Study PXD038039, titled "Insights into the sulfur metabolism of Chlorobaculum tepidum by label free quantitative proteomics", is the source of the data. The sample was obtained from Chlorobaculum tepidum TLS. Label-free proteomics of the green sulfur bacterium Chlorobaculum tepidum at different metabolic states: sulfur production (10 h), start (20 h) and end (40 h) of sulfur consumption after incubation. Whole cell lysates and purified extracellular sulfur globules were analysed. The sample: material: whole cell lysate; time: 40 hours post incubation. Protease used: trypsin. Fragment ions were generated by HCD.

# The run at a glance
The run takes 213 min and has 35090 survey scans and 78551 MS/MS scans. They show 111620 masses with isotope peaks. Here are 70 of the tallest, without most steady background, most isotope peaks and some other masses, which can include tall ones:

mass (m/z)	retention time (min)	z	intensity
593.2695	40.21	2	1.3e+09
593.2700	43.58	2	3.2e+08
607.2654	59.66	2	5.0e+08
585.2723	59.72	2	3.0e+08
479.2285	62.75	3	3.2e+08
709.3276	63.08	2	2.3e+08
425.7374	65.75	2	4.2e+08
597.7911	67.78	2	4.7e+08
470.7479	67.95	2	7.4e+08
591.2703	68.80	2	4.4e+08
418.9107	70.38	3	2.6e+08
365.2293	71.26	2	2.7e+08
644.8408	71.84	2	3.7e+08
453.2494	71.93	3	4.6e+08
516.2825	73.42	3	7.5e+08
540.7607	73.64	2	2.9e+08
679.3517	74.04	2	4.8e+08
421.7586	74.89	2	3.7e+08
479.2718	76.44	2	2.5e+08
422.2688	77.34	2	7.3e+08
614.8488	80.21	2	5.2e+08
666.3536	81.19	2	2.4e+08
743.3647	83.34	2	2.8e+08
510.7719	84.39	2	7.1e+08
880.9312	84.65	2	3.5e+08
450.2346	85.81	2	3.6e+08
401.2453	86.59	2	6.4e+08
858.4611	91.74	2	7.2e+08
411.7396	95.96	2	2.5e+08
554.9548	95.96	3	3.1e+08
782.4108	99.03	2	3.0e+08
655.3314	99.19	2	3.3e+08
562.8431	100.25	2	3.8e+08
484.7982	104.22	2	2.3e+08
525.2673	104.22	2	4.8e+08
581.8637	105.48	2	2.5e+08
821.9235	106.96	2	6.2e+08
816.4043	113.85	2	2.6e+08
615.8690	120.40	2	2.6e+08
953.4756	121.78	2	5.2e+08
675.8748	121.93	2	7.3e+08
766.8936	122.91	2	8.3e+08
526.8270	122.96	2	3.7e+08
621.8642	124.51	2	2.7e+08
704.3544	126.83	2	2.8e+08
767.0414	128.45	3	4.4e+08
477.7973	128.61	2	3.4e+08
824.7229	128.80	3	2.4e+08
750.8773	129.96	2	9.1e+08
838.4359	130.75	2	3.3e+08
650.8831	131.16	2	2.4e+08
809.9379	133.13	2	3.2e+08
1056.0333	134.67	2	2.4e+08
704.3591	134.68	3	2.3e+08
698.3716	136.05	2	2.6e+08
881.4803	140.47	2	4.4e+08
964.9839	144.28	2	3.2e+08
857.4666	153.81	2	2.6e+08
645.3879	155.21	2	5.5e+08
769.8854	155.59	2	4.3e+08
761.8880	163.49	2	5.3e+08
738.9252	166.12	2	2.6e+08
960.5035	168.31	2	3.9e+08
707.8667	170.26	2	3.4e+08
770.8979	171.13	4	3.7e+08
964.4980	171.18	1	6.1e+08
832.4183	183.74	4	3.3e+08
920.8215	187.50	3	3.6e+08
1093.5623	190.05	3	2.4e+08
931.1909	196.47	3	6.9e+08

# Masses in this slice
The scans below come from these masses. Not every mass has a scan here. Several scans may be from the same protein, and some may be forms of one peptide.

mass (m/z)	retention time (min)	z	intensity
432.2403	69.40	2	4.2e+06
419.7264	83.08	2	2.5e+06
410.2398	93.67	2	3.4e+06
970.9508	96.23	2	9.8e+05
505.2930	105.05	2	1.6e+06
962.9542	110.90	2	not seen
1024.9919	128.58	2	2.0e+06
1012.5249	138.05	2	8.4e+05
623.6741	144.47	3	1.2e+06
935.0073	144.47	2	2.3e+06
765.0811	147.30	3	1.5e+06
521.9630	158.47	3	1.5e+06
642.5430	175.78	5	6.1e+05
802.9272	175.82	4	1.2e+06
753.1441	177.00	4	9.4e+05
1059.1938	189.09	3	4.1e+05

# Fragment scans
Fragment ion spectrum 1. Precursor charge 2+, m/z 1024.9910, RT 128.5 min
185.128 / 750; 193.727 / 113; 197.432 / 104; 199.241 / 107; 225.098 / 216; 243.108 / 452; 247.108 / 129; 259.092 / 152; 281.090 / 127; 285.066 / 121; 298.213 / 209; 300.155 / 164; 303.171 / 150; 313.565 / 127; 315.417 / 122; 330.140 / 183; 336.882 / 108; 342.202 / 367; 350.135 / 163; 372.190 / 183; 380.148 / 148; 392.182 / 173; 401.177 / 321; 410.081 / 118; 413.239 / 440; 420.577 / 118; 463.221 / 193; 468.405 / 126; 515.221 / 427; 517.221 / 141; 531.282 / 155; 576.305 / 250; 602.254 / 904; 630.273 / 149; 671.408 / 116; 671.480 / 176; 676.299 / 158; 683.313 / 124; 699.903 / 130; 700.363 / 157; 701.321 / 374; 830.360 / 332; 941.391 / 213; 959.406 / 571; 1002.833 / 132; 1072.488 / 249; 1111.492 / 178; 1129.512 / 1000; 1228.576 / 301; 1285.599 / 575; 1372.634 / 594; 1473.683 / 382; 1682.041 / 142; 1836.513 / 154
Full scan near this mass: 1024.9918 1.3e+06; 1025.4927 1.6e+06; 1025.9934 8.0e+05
Proposed peptide: ALLDYTSGVGIEEVSNASSH - very high, 99%
Peak identities: 185.128 -> b2, 225.098 -> y2-H2O, 243.108 -> y2, 259.092 -> internal EE, 298.213 -> b3, 300.155 -> internal GIE, 330.140 -> y3, 342.202 -> internal LLD, 372.190 -> internal VSNA, 380.148 -> internal DYT, 392.182 -> internal LDY, 401.177 -> y4, 413.239 -> b4, 515.221 -> y5, 576.305 -> b5, 602.254 -> y6, 683.313 -> y7-H2O, 701.321 -> y7, 830.360 -> y8, 941.391 -> y9-H2O, 959.406 -> y9, 1072.488 -> y10, 1111.492 -> y11-H2O, 1129.512 -> y11, 1228.576 -> y12, 1285.599 -> y13, 1372.634 -> y14, 1473.683 -> y15

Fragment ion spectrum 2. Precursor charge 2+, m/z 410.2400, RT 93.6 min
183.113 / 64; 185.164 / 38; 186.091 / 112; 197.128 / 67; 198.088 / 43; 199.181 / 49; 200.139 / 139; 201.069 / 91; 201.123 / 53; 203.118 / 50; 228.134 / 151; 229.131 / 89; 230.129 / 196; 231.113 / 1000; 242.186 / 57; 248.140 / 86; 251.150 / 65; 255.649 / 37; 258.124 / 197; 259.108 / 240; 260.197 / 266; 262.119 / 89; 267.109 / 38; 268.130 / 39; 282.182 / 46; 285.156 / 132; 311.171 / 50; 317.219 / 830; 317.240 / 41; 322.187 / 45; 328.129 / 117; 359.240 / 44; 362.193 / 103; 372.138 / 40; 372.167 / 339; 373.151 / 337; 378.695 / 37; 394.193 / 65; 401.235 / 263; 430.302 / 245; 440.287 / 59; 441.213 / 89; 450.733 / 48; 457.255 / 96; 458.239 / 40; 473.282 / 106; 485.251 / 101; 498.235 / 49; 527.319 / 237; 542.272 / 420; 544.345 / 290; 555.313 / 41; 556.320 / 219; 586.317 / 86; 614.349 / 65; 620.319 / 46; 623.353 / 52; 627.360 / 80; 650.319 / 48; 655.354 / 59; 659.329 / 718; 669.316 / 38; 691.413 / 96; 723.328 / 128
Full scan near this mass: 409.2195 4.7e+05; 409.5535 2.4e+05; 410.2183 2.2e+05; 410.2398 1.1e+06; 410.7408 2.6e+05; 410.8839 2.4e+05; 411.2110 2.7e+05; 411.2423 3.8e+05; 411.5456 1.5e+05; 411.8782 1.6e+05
Proposed peptide: QFNIGLK - very high, 99%
Peak identities: 200.139 -> internal NI-CO, 228.134 -> internal NI, 242.186 -> y2-H2O, 248.140 -> a2, 258.124 -> b2-H2O, 259.108 -> b2-NH3, 260.197 -> y2, 262.119 -> internal FN, 285.156 -> internal NIG, 317.219 -> y3, 372.167 -> b3-H2O, 373.151 -> b3-NH3, 401.235 -> parent-H2O^2, 430.302 -> y4, 485.251 -> b4-H2O, 527.319 -> y5-NH3, 542.272 -> b5-H2O, 544.345 -> y5, 655.354 -> b6-H2O, 691.413 -> y6

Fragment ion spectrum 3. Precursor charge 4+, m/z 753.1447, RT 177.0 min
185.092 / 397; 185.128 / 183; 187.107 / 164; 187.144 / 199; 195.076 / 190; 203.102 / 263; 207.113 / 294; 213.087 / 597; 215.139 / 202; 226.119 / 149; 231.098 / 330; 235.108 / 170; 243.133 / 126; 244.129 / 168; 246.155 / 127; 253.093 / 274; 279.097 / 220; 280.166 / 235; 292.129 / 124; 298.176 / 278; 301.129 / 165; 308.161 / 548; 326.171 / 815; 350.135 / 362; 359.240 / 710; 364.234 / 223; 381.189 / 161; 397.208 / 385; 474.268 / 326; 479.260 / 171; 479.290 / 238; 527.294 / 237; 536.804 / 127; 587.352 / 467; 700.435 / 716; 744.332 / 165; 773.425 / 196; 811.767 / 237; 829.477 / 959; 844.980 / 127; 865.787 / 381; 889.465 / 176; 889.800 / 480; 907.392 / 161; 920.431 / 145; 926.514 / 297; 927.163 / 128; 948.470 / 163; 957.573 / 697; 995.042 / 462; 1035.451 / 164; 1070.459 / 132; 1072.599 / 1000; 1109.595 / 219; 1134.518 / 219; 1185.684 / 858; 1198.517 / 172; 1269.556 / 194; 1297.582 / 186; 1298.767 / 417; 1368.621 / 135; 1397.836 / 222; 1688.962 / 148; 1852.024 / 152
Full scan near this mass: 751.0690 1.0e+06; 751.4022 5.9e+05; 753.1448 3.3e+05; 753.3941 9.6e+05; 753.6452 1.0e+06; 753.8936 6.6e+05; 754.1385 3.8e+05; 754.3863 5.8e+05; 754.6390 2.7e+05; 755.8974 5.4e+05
Proposed peptide: ETIAYDVTQHYYQVLLDKELLDIAR - very high, 99%
Peak identities: 185.128 -> internal IA, 187.144 -> internal TI-CO, 203.102 -> a2, 207.113 -> internal AY-CO, 213.087 -> b2-H2O, 215.139 -> internal TI, 231.098 -> b2, 235.108 -> internal AY, 243.133 -> internal EL, 244.129 -> internal DK, 246.155 -> y2, 279.097 -> internal YD, 292.129 -> internal YQ, 301.129 -> internal HY, 326.171 -> b3-H2O, 350.135 -> internal AYD, 359.240 -> y3, 397.208 -> b4-H2O, 474.268 -> y4, 479.290 -> y8^2, 536.804 -> y9^2, 587.352 -> y5, 700.435 -> y6, 829.477 -> y7, 844.980 -> y14^2, 865.787 -> y21^3, 889.465 -> y22^3, 889.800 -> y22^3 iso1, 926.514 -> y15^2, 927.163 -> y23^3, 957.573 -> y8, 995.042 -> y16^2, 1072.599 -> y9, 1109.595 -> y18^2, 1185.684 -> y10, 1298.767 -> y11, 1397.836 -> y12, 1688.962 -> y14, 1852.024 -> y15

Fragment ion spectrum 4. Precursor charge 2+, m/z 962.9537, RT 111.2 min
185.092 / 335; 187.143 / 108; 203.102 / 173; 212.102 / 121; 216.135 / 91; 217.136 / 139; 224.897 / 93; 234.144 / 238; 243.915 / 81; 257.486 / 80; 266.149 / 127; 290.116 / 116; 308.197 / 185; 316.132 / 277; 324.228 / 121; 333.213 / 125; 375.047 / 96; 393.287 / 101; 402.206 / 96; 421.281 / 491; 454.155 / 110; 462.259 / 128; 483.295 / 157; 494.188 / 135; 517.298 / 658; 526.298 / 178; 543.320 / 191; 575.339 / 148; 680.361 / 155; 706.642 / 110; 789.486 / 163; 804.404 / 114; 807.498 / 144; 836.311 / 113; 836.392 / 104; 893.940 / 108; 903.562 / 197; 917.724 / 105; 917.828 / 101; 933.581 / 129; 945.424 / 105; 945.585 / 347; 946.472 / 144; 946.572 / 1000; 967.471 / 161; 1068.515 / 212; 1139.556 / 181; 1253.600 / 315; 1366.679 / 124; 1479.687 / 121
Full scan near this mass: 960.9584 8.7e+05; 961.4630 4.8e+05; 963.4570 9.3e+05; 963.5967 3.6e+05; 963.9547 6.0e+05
Proposed peptide: TTMLGQTYDYAYPSVSK - high, 90%
Peak identities: 185.092 -> b2-H2O, 203.102 -> b2, 216.135 -> y2-H2O, 234.144 -> y2, 316.132 -> b3-H2O, 333.213 -> y3, 517.298 -> y5, 680.361 -> y6
Apparently also in the isolation window: GTANDTLNATYNDIESVK, charge 2, m/z 963.45; its peaks: 462.259 -> y4, 575.339 -> y5, 804.404 -> y7, 967.471 -> y8, 1068.515 -> y9, 1139.556 -> y10, 1253.600 -> y11, 1366.679 -> y12

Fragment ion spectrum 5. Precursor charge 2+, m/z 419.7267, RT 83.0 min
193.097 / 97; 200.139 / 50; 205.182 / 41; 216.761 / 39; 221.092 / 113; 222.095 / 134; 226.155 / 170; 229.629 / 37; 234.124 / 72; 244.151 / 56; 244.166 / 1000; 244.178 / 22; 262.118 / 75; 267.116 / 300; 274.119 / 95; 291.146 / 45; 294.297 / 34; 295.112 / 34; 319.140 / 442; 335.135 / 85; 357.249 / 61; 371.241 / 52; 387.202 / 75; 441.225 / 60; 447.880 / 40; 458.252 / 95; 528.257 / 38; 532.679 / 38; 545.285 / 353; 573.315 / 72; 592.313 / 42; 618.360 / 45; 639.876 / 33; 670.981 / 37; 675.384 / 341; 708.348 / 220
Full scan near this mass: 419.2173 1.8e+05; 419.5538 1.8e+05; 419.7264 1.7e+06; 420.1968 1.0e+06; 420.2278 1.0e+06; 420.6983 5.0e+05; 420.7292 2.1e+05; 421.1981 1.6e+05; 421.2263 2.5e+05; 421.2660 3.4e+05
Proposed peptide: YGNFLPK - very high, 99%
Peak identities: 193.097 -> a2, 221.092 -> b2, 226.155 -> y2-H2O, 244.151 -> y4-NH3^2, 244.166 -> y2, 319.140 -> internal GNF, 335.135 -> b3, 357.249 -> y3, 618.360 -> y5, 675.384 -> y6

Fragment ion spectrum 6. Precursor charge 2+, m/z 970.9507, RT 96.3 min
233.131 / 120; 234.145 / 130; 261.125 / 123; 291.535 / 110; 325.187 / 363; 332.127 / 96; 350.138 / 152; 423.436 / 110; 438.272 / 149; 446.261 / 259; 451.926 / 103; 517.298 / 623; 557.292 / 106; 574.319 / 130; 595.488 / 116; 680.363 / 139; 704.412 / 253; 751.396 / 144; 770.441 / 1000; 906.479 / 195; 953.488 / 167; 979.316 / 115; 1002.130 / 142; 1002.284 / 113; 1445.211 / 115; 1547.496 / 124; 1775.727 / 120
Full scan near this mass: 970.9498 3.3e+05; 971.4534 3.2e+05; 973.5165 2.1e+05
Against scan 4, this peptide measures about 15.99 Da heavier. Recurring here: that scan's y2, y5 and y6.
Proposed peptide: TTM[Oxidation]LGQTYDYAYPSVSK - high, 90%
Peak identities: 234.145 -> y2, 332.127 -> b3-H2O, 350.138 -> b3, 517.298 -> y5, 680.363 -> y6, 751.396 -> y7

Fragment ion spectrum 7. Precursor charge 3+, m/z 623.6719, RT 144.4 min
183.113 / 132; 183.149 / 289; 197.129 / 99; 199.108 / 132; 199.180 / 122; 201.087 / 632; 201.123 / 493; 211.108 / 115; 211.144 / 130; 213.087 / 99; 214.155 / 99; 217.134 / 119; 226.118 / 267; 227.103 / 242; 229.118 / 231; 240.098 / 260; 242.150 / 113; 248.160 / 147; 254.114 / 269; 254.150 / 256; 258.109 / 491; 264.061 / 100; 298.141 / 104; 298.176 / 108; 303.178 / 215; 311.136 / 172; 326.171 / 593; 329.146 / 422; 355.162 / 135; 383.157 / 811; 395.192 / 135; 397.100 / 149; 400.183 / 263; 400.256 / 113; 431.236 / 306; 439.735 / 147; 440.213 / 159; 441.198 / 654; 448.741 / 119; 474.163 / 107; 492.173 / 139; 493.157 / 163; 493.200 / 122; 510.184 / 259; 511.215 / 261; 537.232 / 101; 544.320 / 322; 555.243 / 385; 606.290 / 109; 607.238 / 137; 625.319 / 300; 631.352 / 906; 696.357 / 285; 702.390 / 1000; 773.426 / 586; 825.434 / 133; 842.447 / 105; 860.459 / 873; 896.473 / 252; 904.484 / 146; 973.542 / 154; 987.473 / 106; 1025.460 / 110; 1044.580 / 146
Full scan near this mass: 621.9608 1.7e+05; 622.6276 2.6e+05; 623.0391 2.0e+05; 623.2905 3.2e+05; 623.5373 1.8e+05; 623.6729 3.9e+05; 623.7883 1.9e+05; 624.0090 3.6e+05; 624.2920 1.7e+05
Proposed peptide: LSPEVDIAALSAASLQQR - very high, 99%
Peak identities: 183.113 -> b2-H2O, 201.123 -> b2, 298.176 -> b3, 303.178 -> y2, 326.171 -> internal PEV, 431.236 -> y3, 441.198 -> internal PEVD, 544.320 -> y4, 625.319 -> internal PEVDIA, 631.352 -> y5, 702.390 -> y6, 773.426 -> y7, 825.434 -> b8, 842.447 -> y8-H2O, 860.459 -> y8, 896.473 -> b9, 973.542 -> y9, 1044.580 -> y10

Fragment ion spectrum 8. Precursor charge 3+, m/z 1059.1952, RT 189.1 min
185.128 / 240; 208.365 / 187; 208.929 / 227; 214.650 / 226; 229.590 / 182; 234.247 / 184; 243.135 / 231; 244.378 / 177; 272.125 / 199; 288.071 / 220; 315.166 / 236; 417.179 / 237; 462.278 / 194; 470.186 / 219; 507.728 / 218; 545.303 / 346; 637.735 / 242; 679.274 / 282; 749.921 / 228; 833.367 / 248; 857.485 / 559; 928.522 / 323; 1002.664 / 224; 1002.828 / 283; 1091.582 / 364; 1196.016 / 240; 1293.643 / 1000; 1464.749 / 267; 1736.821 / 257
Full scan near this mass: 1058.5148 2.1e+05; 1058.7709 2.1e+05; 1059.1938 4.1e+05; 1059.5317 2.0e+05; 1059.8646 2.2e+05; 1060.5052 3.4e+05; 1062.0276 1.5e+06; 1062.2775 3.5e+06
Proposed peptide: TSTVDM[Oxidation]SLTASLNLFNGLSDYAALQAALDR as its M+1 isotope - low, 55%
Peak identities: 272.125 -> b3-H2O, 315.166 -> internal SLN, 545.303 -> y5, 833.367 -> b8-H2O, 857.485 -> y8, 928.522 -> y9, 1091.582 -> y10, 1293.643 -> y12

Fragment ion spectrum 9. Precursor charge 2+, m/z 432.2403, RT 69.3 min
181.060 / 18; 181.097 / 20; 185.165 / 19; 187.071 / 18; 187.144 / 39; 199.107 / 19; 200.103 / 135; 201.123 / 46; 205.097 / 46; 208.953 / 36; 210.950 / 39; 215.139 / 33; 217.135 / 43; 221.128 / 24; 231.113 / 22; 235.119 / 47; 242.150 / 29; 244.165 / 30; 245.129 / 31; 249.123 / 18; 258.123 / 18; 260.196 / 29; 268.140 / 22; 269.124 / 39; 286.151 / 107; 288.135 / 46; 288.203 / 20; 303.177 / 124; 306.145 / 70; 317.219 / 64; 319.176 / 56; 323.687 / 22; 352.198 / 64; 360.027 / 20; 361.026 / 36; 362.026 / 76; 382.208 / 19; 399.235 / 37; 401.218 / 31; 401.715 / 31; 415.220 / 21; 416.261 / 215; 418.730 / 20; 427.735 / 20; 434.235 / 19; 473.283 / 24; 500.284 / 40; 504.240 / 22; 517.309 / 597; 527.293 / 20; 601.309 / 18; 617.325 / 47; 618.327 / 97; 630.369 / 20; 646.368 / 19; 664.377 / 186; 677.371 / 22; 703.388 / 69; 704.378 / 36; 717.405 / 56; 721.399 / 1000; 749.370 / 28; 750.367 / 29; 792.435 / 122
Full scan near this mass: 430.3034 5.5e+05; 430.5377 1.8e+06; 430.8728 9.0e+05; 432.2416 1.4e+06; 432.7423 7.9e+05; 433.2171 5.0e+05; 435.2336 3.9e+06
Proposed peptide: AAGFTLQR - very high, 99%
Peak identities: 187.144 -> internal TL-CO, 200.103 -> b3, 205.097 -> internal GF, 215.139 -> internal TL, 221.128 -> internal FT-CO, 231.113 -> internal FT-H2O, 242.150 -> internal LQ, 249.123 -> internal FT, 286.151 -> y2-NH3, 288.135 -> internal GFT-H2O, 303.177 -> y2, 306.145 -> internal GFT, 323.687 -> y5-H2O^2, 352.198 -> y6-H2O^2, 399.235 -> y3-NH3, 416.261 -> y3, 500.284 -> y4-NH3, 517.309 -> y4, 646.368 -> y5-H2O, 664.377 -> y5, 703.388 -> y6-H2O, 704.378 -> y6-NH3, 721.399 -> y6, 792.435 -> y7

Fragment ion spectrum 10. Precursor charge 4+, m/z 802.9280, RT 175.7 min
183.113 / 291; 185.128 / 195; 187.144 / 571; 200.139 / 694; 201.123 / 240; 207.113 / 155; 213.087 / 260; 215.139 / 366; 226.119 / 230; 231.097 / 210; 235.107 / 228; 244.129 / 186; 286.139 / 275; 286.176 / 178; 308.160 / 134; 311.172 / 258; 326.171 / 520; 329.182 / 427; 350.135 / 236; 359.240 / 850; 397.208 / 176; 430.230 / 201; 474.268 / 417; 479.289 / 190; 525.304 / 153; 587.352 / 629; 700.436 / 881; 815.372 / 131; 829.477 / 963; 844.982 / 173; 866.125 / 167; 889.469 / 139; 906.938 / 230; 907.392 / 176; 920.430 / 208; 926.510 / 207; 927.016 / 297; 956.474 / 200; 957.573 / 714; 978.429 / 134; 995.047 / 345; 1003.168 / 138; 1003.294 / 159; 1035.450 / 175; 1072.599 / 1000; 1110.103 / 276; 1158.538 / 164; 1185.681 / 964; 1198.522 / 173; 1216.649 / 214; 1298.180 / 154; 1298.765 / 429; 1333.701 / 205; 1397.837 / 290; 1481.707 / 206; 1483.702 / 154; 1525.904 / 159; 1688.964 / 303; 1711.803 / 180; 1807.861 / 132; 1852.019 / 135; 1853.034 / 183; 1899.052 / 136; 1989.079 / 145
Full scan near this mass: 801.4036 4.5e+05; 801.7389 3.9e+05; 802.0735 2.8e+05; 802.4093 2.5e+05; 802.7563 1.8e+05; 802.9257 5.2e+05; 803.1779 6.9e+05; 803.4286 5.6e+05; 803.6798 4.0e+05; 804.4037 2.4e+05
Compared with scan 3, the neutral mass is about 199.13 Da heavier. Recurring here: scan 3's y11, y12, y14, y14^2, y15, y15^2, y16^2 and y22^3. Shifted by that mass: scan 3's b2 to 430.230 (b4 here).
Proposed peptide: AKETIAYDVTQHYYQVLLDKELLDIAR - very high, 99%
Peak identities: 183.113 -> b2-NH3, 185.128 -> internal IA, 187.144 -> internal TI-CO, 200.139 -> b2, 201.123 -> internal VT, 207.113 -> internal AY-CO, 213.087 -> internal ET-H2O, 215.139 -> internal TI, 231.097 -> internal ET, 235.107 -> internal AY, 244.129 -> internal DK, 286.176 -> internal TIA, 311.172 -> b3-H2O, 329.182 -> b3, 350.135 -> internal AYD, 359.240 -> y3, 430.230 -> b4, 474.268 -> y4, 479.289 -> y8^2, 525.304 -> b5-H2O, 587.352 -> y5, 700.436 -> y6, 829.477 -> y7, 844.982 -> y14^2, 889.469 -> y22^3, 926.510 -> y15^2, 927.016 -> y15^2 iso1, 957.573 -> y8, 995.047 -> y16^2, 1072.599 -> y9, 1185.681 -> y10, 1216.649 -> y20^2, 1298.180 -> y21^2, 1298.765 -> y11, 1333.701 -> y22^2, 1397.837 -> y12, 1525.904 -> y13, 1688.964 -> y14, 1852.019 -> y15, 1853.034 -> y15 iso1, 1989.079 -> y16

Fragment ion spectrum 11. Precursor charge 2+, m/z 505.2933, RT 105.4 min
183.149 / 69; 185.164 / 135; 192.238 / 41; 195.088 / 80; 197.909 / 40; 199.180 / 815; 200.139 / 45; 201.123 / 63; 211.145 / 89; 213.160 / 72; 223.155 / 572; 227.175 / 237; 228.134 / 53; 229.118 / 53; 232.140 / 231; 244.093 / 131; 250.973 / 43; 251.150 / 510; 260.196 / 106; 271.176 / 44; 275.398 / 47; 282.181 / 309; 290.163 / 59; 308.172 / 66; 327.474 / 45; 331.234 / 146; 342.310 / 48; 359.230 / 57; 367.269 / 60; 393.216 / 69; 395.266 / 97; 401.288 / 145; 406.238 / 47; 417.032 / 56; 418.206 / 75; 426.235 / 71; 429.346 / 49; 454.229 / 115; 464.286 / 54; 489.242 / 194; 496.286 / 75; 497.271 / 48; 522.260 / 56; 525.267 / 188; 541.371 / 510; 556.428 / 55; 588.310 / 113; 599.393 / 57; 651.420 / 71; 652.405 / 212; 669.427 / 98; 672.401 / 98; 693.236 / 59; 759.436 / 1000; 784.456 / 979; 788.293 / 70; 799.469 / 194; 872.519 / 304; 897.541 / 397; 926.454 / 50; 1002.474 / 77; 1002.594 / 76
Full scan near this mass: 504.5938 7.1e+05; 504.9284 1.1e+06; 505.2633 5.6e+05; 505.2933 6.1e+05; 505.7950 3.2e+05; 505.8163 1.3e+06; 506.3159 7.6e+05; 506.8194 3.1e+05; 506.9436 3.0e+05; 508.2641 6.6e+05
Proposed peptide: HLSGVDLLR - very high, 99%
Peak identities: 223.155 -> a2, 251.150 -> b2, 271.176 -> y2-NH3, 401.288 -> y3, 496.286 -> parent-H2O^2, 672.401 -> y6, 759.436 -> y7, 872.519 -> y8
Apparently also in the isolation window: ILDQPLALK, charge 2, m/z 505.82; its peaks: 227.175 -> b2, 260.196 -> y2, 331.234 -> y3, 541.371 -> y5, 669.427 -> y6, 784.456 -> y7, 897.541 -> y8

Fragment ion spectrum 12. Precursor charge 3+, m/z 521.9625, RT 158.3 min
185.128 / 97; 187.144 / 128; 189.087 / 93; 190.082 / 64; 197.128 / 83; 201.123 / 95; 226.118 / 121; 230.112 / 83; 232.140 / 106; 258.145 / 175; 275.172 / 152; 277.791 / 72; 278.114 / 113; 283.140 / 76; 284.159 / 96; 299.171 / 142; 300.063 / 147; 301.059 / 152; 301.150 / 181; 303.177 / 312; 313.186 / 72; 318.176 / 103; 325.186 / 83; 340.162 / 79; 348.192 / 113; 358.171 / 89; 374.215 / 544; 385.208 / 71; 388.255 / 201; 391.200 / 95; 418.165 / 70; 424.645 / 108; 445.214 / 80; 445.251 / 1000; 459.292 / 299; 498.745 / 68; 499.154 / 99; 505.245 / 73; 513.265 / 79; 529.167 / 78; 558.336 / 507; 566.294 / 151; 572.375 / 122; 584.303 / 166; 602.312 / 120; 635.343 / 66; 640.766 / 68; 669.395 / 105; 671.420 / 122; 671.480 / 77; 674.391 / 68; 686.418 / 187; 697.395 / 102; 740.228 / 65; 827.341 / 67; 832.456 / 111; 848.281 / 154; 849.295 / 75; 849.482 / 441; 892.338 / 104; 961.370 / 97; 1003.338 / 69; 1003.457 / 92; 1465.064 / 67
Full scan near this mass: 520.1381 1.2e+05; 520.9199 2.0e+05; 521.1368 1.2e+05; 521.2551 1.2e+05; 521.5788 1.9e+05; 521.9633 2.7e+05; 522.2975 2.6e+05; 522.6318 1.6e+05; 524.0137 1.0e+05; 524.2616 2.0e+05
Proposed peptide: STLTQAIYNLALQK - very high, 99%
Peak identities: 189.087 -> b2, 258.145 -> y2-NH3, 275.172 -> y2, 283.140 -> internal TQA-H2O, 284.159 -> b3-H2O, 299.171 -> internal NLA, 301.150 -> internal TQA, 313.186 -> internal QAI, 348.192 -> internal AIY, 385.208 -> b4-H2O, 388.255 -> y3, 391.200 -> internal IYN, 459.292 -> y4, 513.265 -> b5-H2O, 572.375 -> y5, 584.303 -> b6-H2O, 602.312 -> b6, 669.395 -> y6-NH3, 686.418 -> y6, 832.456 -> y7-NH3, 849.482 -> y7

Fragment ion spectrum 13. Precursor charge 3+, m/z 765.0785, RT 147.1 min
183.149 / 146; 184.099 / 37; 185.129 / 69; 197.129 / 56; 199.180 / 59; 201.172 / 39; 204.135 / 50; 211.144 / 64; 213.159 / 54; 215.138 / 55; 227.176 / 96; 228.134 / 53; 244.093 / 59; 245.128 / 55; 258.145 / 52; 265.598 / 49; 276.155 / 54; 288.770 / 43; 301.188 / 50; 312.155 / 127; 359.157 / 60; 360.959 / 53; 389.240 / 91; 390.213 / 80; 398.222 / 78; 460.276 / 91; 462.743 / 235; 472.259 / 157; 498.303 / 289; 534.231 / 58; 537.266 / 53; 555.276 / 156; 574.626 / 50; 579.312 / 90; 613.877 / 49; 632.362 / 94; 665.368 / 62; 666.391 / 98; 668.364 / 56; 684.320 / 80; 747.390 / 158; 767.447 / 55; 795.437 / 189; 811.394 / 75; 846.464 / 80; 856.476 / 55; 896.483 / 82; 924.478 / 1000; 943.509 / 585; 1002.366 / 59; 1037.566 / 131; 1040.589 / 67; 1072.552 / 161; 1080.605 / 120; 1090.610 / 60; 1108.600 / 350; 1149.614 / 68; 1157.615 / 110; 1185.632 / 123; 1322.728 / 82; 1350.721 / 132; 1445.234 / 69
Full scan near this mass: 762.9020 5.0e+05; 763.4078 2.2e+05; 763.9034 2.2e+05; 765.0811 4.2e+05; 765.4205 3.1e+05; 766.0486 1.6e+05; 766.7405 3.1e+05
Proposed peptide: LRIDPAEEIALEPVDTAAIEK - very high, 99%
Peak identities: 185.129 -> internal IA, 197.129 -> internal PV, 258.145 -> y2-H2O, 276.155 -> y2, 312.155 -> internal PVD, 359.157 -> internal DTAA, 389.240 -> y3, 398.222 -> b7^2, 460.276 -> y4, 462.743 -> b8^2, 472.259 -> y9^2, 498.303 -> b4, 555.276 -> internal PVDTAA, 632.362 -> y6, 666.391 -> b6, 747.390 -> y7, 795.437 -> b7, 846.464 -> y8, 896.483 -> a8, 924.478 -> b8, 943.509 -> y9, 1037.566 -> b9, 1072.552 -> y10, 1080.605 -> a10, 1108.600 -> b10, 1185.632 -> y11, 1322.728 -> a12, 1350.721 -> b12

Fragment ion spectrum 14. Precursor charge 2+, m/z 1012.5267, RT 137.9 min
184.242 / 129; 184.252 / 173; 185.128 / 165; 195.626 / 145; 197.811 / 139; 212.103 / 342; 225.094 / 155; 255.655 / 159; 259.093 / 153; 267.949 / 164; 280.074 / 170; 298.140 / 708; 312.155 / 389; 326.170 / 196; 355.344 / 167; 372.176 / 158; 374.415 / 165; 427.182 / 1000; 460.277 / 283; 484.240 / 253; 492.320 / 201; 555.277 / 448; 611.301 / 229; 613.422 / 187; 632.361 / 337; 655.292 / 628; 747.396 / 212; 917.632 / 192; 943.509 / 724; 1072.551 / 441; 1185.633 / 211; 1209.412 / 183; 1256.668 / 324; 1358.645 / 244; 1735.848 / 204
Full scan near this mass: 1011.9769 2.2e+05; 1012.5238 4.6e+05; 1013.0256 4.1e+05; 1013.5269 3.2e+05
Relative to scan 13, this peptide measures about 269.17 Da lighter. Recurring here: that scan's y4, y6, y7, y9, y10 and y11. Moved by the same mass: scan 13's b8 to 655.292 (b6 here).
Proposed peptide: IDPAEEIALEPVDTAAIEK - very high, 99%
Peak identities: 298.140 -> internal PAE, 312.155 -> internal PVD, 326.170 -> b3, 372.176 -> internal EEI, 427.182 -> internal PAEE, 460.277 -> y4, 484.240 -> internal PVDTA, 555.277 -> internal PVDTAA, 611.301 -> internal PAEEIA, 632.361 -> y6, 655.292 -> b6, 747.396 -> y7, 943.509 -> y9, 1072.551 -> y10, 1185.633 -> y11, 1256.668 -> y12

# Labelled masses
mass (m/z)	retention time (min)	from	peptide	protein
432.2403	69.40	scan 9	AAGFTLQR	Outer membrane efflux protein, putative (Q8KCR6)
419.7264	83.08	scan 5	YGNFLPK	Outer membrane efflux protein, putative (Q8KCR6)
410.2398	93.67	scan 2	QFNIGLK	Outer membrane efflux protein, putative (Q8KCR6)
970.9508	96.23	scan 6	TTM[Oxidation]LGQTYDYAYPSVSK	Outer membrane efflux protein, putative (Q8KCR6)
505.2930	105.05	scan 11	HLSGVDLLR	Outer membrane efflux protein, putative (Q8KCR6)
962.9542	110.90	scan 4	TTMLGQTYDYAYPSVSK	Outer membrane efflux protein, putative (Q8KCR6)
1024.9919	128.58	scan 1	ALLDYTSGVGIEEVSNASSH	Outer membrane efflux protein, putative (Q8KCR6)
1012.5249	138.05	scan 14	IDPAEEIALEPVDTAAIEK	Outer membrane efflux protein, putative (Q8KCR6)
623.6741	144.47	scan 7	LSPEVDIAALSAASLQQR	Outer membrane efflux protein, putative (Q8KCR6)
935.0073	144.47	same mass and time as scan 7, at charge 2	LSPEVDIAALSAASLQQR	Outer membrane efflux protein, putative (Q8KCR6)
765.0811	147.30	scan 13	LRIDPAEEIALEPVDTAAIEK	Outer membrane efflux protein, putative (Q8KCR6)
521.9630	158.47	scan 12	STLTQAIYNLALQK	Outer membrane efflux protein, putative (Q8KCR6)
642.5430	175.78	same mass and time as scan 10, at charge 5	AKETIAYDVTQHYYQVLLDKELLDIAR	Outer membrane efflux protein, putative (Q8KCR6)
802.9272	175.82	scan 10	AKETIAYDVTQHYYQVLLDKELLDIAR	Outer membrane efflux protein, putative (Q8KCR6)
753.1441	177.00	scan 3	ETIAYDVTQHYYQVLLDKELLDIAR	Outer membrane efflux protein, putative (Q8KCR6)
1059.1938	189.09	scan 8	TSTVDM[Oxidation]SLTASLNLFNGLSDYAALQAALDR as its M+1 isotope (uncertain)	Outer membrane efflux protein, putative (Q8KCR6), if the peptide is right

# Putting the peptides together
- Scans 1, 2, 3, 4, 5, 6, 7, 9, 10, 11, 12, 13 and 14: 12 peptides of Outer membrane efflux protein, putative (CT1347, Q8KCR6). These scans cover residues 54-62, 64-70, 139-173, 189-195, 232-270, 314-330 and 440-473 of its 473 residues. Scan 8 may belong here too.